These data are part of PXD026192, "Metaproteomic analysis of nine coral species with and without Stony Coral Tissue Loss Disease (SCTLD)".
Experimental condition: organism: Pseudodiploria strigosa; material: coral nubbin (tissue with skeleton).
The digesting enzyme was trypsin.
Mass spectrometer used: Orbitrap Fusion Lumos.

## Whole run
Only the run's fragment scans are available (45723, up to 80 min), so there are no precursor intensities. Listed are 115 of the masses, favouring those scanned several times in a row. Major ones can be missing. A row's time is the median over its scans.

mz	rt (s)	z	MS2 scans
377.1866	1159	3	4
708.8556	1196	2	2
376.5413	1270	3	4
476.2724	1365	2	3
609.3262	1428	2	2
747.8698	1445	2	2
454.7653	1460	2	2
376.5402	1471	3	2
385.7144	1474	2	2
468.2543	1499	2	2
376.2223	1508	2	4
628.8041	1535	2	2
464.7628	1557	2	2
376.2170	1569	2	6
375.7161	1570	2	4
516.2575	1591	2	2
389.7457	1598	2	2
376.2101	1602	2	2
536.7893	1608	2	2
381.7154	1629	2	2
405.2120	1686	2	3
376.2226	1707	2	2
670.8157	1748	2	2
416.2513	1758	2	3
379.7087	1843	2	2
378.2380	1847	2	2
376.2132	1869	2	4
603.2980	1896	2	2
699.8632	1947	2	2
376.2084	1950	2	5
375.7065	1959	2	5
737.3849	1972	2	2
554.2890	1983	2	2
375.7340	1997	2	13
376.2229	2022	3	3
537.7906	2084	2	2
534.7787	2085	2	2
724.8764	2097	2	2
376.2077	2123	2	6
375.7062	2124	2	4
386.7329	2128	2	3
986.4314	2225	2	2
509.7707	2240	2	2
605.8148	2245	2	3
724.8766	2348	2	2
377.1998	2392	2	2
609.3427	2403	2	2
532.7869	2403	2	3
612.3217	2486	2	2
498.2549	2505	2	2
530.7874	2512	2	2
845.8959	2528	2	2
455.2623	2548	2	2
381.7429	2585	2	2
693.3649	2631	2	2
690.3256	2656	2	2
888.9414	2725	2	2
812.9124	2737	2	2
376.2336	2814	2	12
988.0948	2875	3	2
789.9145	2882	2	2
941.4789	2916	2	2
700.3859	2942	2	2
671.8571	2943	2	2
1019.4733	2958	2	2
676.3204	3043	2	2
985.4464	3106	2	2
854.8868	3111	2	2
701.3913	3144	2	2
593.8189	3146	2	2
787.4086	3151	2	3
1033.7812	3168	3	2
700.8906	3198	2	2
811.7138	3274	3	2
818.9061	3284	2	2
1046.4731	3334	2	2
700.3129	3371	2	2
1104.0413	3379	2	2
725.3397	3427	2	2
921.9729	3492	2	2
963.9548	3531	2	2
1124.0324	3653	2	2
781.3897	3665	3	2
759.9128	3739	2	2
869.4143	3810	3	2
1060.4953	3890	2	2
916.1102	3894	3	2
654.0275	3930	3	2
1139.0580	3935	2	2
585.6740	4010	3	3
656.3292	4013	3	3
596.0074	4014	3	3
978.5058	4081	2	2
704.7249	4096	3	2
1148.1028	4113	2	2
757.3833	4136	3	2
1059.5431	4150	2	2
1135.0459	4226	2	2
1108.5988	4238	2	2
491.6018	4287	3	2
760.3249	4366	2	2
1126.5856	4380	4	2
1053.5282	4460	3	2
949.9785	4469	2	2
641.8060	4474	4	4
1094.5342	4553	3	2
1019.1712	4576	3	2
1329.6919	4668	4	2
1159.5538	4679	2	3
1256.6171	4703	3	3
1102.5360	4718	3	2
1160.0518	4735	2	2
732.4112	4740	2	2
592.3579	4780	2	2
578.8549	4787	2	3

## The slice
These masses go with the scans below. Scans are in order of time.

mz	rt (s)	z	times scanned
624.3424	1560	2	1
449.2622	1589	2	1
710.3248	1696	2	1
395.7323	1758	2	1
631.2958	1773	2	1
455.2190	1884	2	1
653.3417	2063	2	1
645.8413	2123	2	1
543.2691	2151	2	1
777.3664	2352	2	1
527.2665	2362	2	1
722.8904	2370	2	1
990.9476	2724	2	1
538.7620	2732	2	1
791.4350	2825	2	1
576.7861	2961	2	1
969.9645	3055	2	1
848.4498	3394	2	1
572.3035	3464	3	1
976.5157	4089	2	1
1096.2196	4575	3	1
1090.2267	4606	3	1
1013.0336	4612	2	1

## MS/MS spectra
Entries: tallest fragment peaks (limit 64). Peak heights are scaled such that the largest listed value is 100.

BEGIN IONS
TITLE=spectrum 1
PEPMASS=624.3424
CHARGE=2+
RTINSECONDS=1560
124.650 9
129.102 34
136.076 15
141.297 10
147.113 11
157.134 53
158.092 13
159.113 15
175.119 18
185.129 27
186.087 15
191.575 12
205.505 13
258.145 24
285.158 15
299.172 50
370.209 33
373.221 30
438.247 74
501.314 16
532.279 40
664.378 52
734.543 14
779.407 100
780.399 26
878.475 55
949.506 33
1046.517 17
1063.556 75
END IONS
Annotation:
175.12  y1
373.22  y3
501.31  y4
664.38  y5
779.41  y6
878.48  y7
949.51  y8
1063.56  y9
532.28  y9^2+
185.13  b2
299.17  b3
370.21  b4
158.09  y1-NH3
1046.52  y9-NH3
157.13  a2
186.09  int(NA)
285.16  int(NAV)
136.08  Imm-Y
Peptide call: AINAVDYKPTR (99%)

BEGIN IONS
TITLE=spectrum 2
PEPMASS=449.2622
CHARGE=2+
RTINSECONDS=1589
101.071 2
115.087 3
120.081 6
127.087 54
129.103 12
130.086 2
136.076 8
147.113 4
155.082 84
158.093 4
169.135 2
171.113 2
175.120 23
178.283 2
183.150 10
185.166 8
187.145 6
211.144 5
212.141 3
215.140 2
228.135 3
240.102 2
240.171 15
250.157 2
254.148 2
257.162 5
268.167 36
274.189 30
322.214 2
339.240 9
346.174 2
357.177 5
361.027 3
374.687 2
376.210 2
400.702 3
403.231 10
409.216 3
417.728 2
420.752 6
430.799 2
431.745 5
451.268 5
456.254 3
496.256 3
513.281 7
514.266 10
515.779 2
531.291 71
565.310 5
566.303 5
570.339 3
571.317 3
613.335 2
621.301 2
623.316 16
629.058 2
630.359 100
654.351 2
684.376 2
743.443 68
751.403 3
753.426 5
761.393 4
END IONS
Annotation:
175.12  y1
274.19  y2
403.23  y3
531.29  y4
630.36  y5
743.44  y6
420.75  y7^2+
155.08  b2
268.17  b3
158.09  y1-NH3
257.16  y2-NH3
513.28  y4-H2O
514.27  y4-NH3
613.34  y5-NH3
250.16  b3-H2O
127.09  a2
240.17  a3
183.15  int(PL-CO)
211.14  int(PL)
228.14  int(VQ)
357.18  int(VQE)
101.07  Imm-Q
Peptide call: GPLVQEVR (99%)

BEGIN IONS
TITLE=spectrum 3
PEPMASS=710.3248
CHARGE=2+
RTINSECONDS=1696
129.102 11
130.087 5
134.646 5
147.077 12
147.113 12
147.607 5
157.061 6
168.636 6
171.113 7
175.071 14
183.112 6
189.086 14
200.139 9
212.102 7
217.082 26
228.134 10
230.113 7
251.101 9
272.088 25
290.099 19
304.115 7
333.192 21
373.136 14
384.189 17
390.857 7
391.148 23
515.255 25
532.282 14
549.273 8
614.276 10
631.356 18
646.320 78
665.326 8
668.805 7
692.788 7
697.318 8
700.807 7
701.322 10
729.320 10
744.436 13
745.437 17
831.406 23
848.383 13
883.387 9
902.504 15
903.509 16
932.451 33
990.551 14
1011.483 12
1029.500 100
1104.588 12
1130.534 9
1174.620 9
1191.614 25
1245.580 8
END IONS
Annotation:
147.11  y1
333.19  y2
549.27  y4
646.32  y5
831.41  y7
932.45  y8
1029.50  y9
515.26  y9^2+
1130.53  y10
1245.58  y11
175.07  b2
290.10  b3
391.15  b4
129.10  y1-H2O
130.09  y1-NH3
1011.48  y9-H2O
157.06  b2-H2O
272.09  b3-H2O
373.14  b4-H2O
147.08  a2
701.32  precursor-H2O^2+
189.09  int(DT-CO)
217.08  int(DT)
304.12  int(SDT)
384.19  int(PTGQ)
Peptide call: SSDTPTGQPSEWK (99%)

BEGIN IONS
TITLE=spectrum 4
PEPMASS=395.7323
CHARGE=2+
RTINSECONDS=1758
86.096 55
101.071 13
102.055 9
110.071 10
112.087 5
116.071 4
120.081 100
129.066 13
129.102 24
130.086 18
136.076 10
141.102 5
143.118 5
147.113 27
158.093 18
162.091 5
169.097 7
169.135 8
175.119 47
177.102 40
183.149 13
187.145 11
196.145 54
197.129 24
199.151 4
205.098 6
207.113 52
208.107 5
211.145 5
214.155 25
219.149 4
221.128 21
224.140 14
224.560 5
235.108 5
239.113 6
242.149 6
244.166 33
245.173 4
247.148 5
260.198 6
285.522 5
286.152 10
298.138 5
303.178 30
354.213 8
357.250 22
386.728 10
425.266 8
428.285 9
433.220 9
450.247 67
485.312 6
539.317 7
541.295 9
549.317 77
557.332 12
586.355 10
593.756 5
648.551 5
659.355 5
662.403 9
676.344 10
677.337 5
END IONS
Annotation: none made
Peptide call: not identified

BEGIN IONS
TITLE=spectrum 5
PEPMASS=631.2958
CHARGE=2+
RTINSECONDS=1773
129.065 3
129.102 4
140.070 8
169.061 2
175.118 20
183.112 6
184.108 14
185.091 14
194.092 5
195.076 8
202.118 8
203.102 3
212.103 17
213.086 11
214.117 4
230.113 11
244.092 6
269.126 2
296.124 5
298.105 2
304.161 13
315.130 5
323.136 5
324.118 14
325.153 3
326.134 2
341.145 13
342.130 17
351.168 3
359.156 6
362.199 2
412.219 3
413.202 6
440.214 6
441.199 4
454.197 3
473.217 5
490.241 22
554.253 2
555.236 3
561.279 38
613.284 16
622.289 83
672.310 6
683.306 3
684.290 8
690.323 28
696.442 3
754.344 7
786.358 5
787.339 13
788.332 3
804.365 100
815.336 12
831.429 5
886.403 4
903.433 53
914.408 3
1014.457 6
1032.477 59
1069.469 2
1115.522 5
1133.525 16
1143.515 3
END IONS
Annotation:
175.12  y1
304.16  y2
490.24  y3
561.28  y4
690.32  y5
804.37  y6
903.43  y7
1032.48  y8
1133.53  y9
230.11  b2
359.16  b3
473.22  y3-NH3
672.31  y5-H2O
786.36  y6-H2O
787.34  y6-NH3
886.40  y7-NH3
1014.46  y8-H2O
1115.52  y9-H2O
212.10  b2-H2O
213.09  b2-NH3
341.15  b3-H2O
342.13  b3-NH3
440.21  b4-H2O
441.20  b4-NH3
554.25  b5-H2O
555.24  b5-NH3
683.31  b6-H2O
684.29  b6-NH3
754.34  b7-H2O
1069.47  b9-H2O
202.12  a2
622.29  precursor-H2O^2+
214.12  int(VN)
244.09  int(NE)
315.13  int(NEA)
Peptide call: QTEVNEAWER (99%)

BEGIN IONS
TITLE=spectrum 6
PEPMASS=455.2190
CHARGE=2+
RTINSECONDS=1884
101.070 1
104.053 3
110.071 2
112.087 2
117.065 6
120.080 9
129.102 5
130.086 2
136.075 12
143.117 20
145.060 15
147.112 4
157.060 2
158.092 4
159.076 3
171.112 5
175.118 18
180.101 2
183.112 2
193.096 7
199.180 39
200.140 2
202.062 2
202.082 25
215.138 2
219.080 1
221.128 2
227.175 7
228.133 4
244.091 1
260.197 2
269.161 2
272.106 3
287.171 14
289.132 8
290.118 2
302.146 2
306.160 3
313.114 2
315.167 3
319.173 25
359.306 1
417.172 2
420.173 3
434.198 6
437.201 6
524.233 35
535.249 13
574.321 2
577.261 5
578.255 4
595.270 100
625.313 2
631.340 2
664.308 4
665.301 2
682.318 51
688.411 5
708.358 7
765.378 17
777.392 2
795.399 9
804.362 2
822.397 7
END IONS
Annotation:
175.12  y1
306.16  y2
437.20  y3
524.23  y4
595.27  y5
708.36  y6
765.38  y7
822.40  y8
145.06  b2
202.08  b3
315.17  b4
158.09  y1-NH3
289.13  y2-NH3
420.17  y3-NH3
577.26  y5-H2O
117.07  a2
287.17  a4
143.12  int(GI-CO)
159.08  int(AS)
171.11  int(GI)
219.08  int(SM)
228.13  int(GGI)
272.11  int(ASM-H2O)
290.12  int(ASM)
104.05  Imm-M
112.09  Imm-R-NH3
Peptide call: SGGIASMMR (99%)

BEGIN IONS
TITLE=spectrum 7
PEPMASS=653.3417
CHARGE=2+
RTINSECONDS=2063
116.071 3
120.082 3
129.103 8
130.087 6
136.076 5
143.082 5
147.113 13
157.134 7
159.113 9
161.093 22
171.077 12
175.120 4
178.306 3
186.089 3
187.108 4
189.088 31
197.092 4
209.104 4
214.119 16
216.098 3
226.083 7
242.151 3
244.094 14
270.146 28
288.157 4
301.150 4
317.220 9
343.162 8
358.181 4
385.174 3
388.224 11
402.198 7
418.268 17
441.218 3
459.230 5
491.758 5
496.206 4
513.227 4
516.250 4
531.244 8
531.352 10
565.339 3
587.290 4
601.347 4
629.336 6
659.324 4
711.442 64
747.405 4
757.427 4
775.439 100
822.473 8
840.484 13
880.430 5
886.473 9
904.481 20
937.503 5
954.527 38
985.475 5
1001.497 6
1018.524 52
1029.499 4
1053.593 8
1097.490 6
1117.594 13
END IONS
Annotation:
147.11  y1
317.22  y3
418.27  y4
531.35  y5
775.44  y7
388.22  y7^2+
904.48  y8
1018.52  y9
1117.59  y10
189.09  b2
288.16  b3
402.20  b4
531.24  b5
129.10  y1-H2O
130.09  y1-NH3
711.44  y7-CH4SO
757.43  y7-H2O
840.48  y8-CH4SO
886.47  y8-H2O
954.53  y9-CH4SO
1001.50  y9-NH3
1053.59  y10-CH4SO
171.08  b2-H2O
270.15  b3-H2O
385.17  b4-NH3
513.23  b5-H2O
161.09  a2
159.11  int(SV-CO)
187.11  int(SV)
214.12  int(VN)
216.10  int(NE-CO)
226.08  int(NE-H2O)
244.09  int(NE)
301.15  int(SVN)
343.16  int(VNE)
358.18  int(PM(+15.99)L)
459.23  int(PM(+15.99)LT)
516.25  int(PM(+15.99)LTG)
629.34  int(PM(+15.99)LTGI)
Peptide call: TSVNEPM(+15.99)LTGIK (99%)

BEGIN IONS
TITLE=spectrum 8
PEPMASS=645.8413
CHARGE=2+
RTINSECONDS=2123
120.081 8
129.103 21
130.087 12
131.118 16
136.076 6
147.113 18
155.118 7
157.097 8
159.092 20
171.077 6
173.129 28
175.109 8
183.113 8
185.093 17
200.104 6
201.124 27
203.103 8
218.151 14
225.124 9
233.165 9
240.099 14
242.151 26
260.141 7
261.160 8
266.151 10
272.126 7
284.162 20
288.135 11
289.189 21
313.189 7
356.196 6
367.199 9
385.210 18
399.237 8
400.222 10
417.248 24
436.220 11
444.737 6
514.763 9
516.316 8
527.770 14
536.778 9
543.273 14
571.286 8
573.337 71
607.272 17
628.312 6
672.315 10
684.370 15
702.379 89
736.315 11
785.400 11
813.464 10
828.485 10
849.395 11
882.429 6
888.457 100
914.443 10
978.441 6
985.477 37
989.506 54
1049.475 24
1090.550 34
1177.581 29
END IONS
Annotation:
147.11  y1
218.15  y2
289.19  y3
417.25  y4
516.32  y5
573.34  y6
702.38  y7
888.46  y8
444.74  y8^2+
989.51  y9
1090.55  y10
1177.58  y11
201.12  b2
129.10  y1-H2O
130.09  y1-NH3
399.24  y4-H2O
400.22  y4-NH3
684.37  y7-H2O
436.22  y8-NH3^2+
536.78  y10-H2O^2+
183.11  b2-H2O
284.16  b3-H2O
385.21  b4-H2O
571.29  b5-H2O
985.48  b9-NH3
173.13  a2
157.10  int(GV)
175.11  int(TT-CO)
185.09  int(TT-H2O)
200.10  int(QA)
203.10  int(TT)
260.14  int(TW-CO)
288.14  int(TW)
356.20  int(GVQA)
159.09  Imm-W
Peptide call: LSTTWEGVQAAK (99%)

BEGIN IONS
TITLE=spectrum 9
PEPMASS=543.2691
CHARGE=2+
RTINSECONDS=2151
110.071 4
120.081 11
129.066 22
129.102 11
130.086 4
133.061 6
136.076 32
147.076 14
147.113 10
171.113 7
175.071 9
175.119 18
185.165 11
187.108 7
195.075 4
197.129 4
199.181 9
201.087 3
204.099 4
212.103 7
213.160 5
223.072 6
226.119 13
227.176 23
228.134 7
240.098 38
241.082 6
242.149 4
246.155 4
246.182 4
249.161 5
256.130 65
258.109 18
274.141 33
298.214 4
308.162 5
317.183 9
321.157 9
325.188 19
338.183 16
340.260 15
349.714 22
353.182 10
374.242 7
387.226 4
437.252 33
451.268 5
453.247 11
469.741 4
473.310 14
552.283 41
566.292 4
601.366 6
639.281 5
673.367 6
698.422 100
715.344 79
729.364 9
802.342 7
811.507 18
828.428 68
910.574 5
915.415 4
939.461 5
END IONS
Annotation:
175.12  y1
338.18  y2
437.25  y3
552.28  y4
715.34  y5
828.43  y6
258.11  b2
321.16  y2-NH3
939.46  y7-NH3
469.74  y7-H2O^2+
240.10  b2-H2O
241.08  b2-NH3
353.18  b3-H2O
136.08  Imm-Y
Peptide call: EQIYDVYR (98%)
Probably mixed in: SSVLPQVQVK/2 at m/z 542.82, with y1 147.11, b2 175.07, y2 246.18, b3 274.14, y3 374.24, b4 387.23, y4 473.31, y5 601.37, y6 698.42, y7 811.51, y8 910.57

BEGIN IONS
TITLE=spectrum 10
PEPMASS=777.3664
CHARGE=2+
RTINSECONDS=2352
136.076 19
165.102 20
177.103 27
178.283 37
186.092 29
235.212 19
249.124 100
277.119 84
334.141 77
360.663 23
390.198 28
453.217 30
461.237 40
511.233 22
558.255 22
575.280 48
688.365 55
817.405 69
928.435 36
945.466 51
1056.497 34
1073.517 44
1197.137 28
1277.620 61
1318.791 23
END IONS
Annotation:
390.20  y3
461.24  y4
575.28  y5
688.37  y6
817.41  y7
945.47  y8
1073.52  y9
1277.62  y11
277.12  b2
334.14  b3
558.26  y5-NH3
928.44  y8-NH3
1056.50  y9-NH3
249.12  a2
Peptide call: FEGFQQELNANEK (99%)

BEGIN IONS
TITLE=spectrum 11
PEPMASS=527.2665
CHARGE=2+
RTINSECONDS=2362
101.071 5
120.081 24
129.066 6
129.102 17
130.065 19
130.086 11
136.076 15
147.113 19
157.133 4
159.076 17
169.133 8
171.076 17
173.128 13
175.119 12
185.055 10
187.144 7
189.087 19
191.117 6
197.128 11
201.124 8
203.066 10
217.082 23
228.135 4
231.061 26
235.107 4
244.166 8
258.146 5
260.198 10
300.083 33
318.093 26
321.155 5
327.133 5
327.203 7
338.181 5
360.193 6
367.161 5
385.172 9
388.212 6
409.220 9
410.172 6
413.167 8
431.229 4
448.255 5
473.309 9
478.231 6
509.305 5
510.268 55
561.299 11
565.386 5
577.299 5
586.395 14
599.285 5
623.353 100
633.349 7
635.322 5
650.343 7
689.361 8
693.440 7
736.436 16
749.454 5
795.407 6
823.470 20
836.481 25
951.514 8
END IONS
Annotation:
175.12  y1
338.18  y2
409.22  y3
510.27  y4
623.35  y5
736.44  y6
823.47  y7
231.06  b2
318.09  b3
321.16  y2-NH3
300.08  b3-H2O
413.17  b4-H2O
203.07  a2
173.13  int(SI-CO)
201.12  int(SI)
235.11  int(AY)
136.08  Imm-Y
Peptide call: DDSIITAYR (99%)

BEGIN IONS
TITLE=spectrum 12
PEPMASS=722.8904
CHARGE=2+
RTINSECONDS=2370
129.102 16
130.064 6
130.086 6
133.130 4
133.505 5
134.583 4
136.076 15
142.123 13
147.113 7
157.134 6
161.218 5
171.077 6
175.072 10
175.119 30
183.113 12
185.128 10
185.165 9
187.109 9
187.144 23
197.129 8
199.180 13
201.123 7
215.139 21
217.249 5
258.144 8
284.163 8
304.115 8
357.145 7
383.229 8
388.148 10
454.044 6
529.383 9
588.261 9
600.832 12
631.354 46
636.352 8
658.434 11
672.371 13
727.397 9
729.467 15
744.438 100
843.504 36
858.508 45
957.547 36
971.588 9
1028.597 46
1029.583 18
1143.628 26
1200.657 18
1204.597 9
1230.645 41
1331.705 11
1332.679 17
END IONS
Annotation:
175.12  y1
631.35  y5
744.44  y6
843.50  y7
957.55  y8
1028.60  y9
1230.65  y11
1331.71  y12
215.14  b2
197.13  b2-H2O
284.16  b3-H2O
187.14  a2
304.12  int(TSD)
388.15  int(SDAN)
Peptide call: ITSDANVLTNQLR (99%)

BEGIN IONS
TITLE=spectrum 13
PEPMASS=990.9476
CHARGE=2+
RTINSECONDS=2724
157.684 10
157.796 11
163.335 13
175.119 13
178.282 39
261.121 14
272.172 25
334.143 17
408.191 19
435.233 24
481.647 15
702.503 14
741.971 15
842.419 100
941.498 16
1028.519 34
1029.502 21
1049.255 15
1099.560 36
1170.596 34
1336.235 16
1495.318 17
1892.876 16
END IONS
Annotation:
175.12  y1
272.17  y2
435.23  y3
842.42  y6
941.50  y7
1028.52  y8
1099.56  y9
1170.60  y10
334.14  b3
408.19  int(PYF)
Peptide call: SVM(+15.99)SM(+15.99)DQAASVPYFYPR (99%)

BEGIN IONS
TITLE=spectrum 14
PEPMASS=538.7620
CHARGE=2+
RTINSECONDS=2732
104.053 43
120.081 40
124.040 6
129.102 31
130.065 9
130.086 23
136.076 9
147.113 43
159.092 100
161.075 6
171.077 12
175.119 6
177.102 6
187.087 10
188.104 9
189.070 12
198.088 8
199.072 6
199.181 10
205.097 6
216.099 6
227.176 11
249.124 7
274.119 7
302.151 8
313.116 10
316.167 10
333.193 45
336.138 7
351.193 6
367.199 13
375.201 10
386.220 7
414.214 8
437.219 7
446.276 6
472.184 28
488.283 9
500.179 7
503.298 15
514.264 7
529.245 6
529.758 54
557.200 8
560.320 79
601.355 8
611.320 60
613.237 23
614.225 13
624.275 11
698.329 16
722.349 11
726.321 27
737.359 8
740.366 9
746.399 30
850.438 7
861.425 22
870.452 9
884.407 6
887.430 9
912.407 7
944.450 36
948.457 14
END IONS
Annotation:
147.11  y1
333.19  y2
446.28  y3
503.30  y4
560.32  y5
746.40  y6
861.43  y7
948.46  y8
216.10  b2
129.10  y1-H2O
130.09  y1-NH3
316.17  y2-NH3
198.09  b2-H2O
199.07  b2-NH3
313.12  b3-H2O
500.18  b4-NH3
557.20  b5-NH3
613.24  b6-H2O
614.23  b6-NH3
726.32  b7-H2O
912.41  b8-H2O
188.10  a2
529.76  precursor-H2O^2+
414.21  int(WGGL)
159.09  Imm-W
Peptide call: QSDWGGLWK (99%)

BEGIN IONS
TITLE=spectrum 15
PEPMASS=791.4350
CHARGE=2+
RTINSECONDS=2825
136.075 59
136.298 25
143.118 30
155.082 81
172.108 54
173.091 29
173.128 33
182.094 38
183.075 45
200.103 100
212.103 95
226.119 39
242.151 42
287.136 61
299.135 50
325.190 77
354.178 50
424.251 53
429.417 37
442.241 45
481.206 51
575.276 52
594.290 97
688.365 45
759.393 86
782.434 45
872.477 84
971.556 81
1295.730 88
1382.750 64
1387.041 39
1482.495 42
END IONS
Annotation:
575.28  y6
688.37  y7
759.39  y8
872.48  y9
971.56  y10
1295.73  y13
1382.75  y14
200.10  b2
287.14  b3
182.09  b2-H2O
183.08  b2-NH3
481.21  b5-NH3
594.29  b6-NH3
172.11  a2
782.43  precursor-H2O^2+
212.10  int(PN)
242.15  int(LAG)
299.14  int(SPN)
424.25  int(PNIV)
Peptide call: QASPNIVIALAGNKAD (90%)

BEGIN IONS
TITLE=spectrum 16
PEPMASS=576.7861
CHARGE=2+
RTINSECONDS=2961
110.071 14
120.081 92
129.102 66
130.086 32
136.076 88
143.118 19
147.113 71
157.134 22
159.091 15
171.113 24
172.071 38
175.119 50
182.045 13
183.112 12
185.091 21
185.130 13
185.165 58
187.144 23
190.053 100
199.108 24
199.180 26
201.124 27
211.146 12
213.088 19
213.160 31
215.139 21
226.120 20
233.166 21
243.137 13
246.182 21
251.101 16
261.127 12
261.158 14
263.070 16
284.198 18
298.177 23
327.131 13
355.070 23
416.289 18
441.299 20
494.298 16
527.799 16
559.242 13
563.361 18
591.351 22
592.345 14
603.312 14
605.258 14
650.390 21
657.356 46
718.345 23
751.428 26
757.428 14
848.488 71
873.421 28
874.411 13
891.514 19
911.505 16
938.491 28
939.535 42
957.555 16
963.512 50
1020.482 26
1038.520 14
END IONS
Annotation:
147.11  y1
246.18  y2
416.29  y4
563.36  y5
650.39  y6
751.43  y7
848.49  y8
963.51  y9
190.05  b1
129.10  y1-H2O
130.09  y1-NH3
603.31  int(PTSFGI)
120.08  Imm-F
Peptide call: (+42.01)-M(+15.99)DPTSFGIVK (99%)

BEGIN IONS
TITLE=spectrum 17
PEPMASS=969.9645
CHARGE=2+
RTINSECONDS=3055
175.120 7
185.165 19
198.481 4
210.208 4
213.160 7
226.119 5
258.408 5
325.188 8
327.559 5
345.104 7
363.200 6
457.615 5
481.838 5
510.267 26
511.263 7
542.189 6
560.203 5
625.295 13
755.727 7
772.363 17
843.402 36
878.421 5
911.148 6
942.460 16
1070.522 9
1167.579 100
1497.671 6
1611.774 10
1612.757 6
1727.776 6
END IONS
Annotation:
175.12  y1
363.20  y3
510.27  y4
625.30  y5
772.36  y6
843.40  y7
942.46  y8
1070.52  y9
213.16  b2
1167.58  b12
185.17  a2
226.12  int(PQ)
325.19  int(PQV)
345.10  int(DGGD)
Peptide call: LVDGGDNTPQVAFDFTSR (99%)

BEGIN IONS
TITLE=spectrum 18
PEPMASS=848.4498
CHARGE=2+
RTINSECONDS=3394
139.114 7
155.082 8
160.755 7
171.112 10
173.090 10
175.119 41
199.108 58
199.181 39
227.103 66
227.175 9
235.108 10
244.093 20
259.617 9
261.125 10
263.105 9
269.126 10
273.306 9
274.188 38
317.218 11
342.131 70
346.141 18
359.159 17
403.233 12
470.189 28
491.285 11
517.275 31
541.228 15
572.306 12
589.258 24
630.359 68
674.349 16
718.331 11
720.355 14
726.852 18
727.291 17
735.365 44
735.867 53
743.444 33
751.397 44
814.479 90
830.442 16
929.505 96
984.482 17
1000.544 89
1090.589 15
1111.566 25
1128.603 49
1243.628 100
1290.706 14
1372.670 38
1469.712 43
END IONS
Annotation:
175.12  y1
274.19  y2
403.23  y3
517.28  y4
630.36  y5
743.44  y6
814.48  y7
1372.67  y12
1469.71  y13
735.37  y13^2+
227.18  b2
726.85  y13-NH3^2+
199.18  a2
735.87  y13^2+ M+1
Peptide call: LLPDDQAEALLNEVR (99%)

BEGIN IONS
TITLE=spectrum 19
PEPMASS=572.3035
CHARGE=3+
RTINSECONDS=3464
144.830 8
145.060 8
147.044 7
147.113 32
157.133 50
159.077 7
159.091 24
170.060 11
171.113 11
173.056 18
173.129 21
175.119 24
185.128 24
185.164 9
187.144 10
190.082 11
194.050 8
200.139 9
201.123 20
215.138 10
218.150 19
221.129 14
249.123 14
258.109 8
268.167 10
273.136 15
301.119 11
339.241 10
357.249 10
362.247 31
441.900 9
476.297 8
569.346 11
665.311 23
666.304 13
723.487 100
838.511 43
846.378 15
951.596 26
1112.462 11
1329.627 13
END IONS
Annotation:
147.11  y1
357.25  y3
723.49  y6
362.25  y6^2+
838.51  y7
951.60  y8
476.30  y8^2+
569.35  y9^2+
173.06  b2
339.24  y3-H2O
145.06  a2
159.09  Imm-W
Peptide call: DGQYNWLDPLRPIK (99%)

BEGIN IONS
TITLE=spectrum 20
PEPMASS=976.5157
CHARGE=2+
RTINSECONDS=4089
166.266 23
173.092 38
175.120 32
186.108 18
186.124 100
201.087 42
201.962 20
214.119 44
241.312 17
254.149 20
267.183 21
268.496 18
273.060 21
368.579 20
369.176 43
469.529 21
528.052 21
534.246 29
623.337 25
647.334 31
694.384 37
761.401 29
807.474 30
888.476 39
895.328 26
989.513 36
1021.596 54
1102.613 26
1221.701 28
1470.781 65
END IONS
Annotation:
623.34  y5
694.38  y6
807.47  y7
1021.60  y9
1221.70  y11
201.09  b2
173.09  a2
Peptide call: AEVGDGTTTVTLLASEFLK (90%)

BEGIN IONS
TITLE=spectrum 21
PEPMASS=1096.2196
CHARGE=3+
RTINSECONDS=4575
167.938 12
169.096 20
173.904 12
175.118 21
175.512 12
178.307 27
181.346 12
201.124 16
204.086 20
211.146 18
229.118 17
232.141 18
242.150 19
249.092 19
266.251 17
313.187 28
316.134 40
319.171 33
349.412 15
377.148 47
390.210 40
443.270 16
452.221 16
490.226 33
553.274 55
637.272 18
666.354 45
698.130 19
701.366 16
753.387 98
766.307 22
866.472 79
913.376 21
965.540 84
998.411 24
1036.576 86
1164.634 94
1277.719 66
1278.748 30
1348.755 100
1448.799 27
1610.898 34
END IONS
Annotation:
175.12  y1
232.14  y2
319.17  y3
390.21  y4
553.27  y5
666.35  y6
753.39  y7
866.47  y8
965.54  y9
1036.58  y10
1164.63  y11
1277.72  y12
1348.76  y13
1610.90  y15
249.09  b2
377.15  b3
169.10  int(PA)
201.12  int(LS)
242.15  int(QI)
313.19  int(AIQ)
Peptide call: M(+15.99)TQIMFETFTMPAMYVAIQAVLSLYASGR (90%)

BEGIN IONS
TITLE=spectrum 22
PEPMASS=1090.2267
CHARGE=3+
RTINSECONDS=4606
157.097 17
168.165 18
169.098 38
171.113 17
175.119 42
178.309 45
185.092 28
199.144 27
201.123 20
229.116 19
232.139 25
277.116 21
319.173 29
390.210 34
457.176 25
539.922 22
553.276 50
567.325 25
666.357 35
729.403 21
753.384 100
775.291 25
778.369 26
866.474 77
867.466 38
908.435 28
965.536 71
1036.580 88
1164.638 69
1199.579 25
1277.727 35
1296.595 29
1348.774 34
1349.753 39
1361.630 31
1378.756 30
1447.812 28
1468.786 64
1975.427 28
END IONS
Annotation:
175.12  y1
232.14  y2
319.17  y3
390.21  y4
553.28  y5
666.36  y6
753.38  y7
866.47  y8
965.54  y9
1036.58  y10
1164.64  y11
1277.73  y12
1378.76  y13
169.10  int(PA)
171.11  int(AV)
201.12  int(VT)
277.12  int(FE)
Peptide call: MTQIMFESFTLPAMYVTIQAVLSLYASGR (85%)

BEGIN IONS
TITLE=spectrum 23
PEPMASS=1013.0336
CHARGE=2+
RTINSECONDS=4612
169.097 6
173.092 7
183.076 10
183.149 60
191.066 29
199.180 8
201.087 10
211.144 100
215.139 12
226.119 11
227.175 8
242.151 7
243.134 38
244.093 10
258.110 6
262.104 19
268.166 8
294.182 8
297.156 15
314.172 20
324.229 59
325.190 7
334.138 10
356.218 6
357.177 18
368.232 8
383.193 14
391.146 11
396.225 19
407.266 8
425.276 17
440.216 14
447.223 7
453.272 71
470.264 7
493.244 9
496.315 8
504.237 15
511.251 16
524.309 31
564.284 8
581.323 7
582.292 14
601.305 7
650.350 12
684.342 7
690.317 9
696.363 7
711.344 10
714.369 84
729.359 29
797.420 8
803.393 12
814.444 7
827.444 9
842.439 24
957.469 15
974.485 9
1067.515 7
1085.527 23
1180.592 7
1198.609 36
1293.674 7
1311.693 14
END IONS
Annotation:
191.07  y2
262.10  y3
391.15  y4
714.37  y7
226.12  b3
297.16  b4
396.23  b5
511.25  b6
582.29  b7
729.36  b8
842.44  b9
1311.69  b13
244.09  y3-H2O
696.36  y7-H2O
493.24  b6-H2O
564.28  b7-H2O
711.34  b8-H2O
368.23  a5
814.44  a9
258.11  int(EAG)
268.17  int(PAV)
314.17  int(LEA)
324.23  int(PLL)
325.19  int(GPAV)
334.14  int(DAF)
356.22  int(LLE)
357.18  int(AVDA)
383.19  int(PAVD)
447.22  int(DAFI)
453.27  int(PLLE)
470.26  int(EQLV)
524.31  int(PLLEA)
Peptide call: AGPAVDAFIEQLVPLLEAGD (70%); or AGPAVDAFIEQVLPLLEAGD (30%)
These differ by one swap of neighbours.

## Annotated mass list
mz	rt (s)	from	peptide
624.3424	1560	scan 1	AINAVDYKPTR
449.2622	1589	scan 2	GPLVQEVR
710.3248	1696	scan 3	SSDTPTGQPSEWK
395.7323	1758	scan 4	unlabelled
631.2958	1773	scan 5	QTEVNEAWER
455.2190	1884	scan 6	SGGIASMMR
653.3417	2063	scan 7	TSVNEPM(+15.99)LTGIK
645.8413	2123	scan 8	LSTTWEGVQAAK
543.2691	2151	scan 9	EQIYDVYR
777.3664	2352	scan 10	FEGFQQELNANEK
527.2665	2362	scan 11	DDSIITAYR
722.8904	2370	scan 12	ITSDANVLTNQLR
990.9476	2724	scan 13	SVM(+15.99)SM(+15.99)DQAASVPYFYPR
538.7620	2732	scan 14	QSDWGGLWK
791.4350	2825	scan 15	QASPNIVIALAGNKAD
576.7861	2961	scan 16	(+42.01)-M(+15.99)DPTSFGIVK
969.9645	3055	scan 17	LVDGGDNTPQVAFDFTSR
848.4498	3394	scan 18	LLPDDQAEALLNEVR
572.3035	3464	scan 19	DGQYNWLDPLRPIK
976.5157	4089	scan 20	AEVGDGTTTVTLLASEFLK
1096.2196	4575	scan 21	M(+15.99)TQIMFETFTMPAMYVAIQAVLSLYASGR
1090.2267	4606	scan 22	MTQIMFESFTLPAMYVTIQAVLSLYASGR
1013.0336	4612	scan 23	AGPAVDAFIEQLVPLLEAGD (uncertain)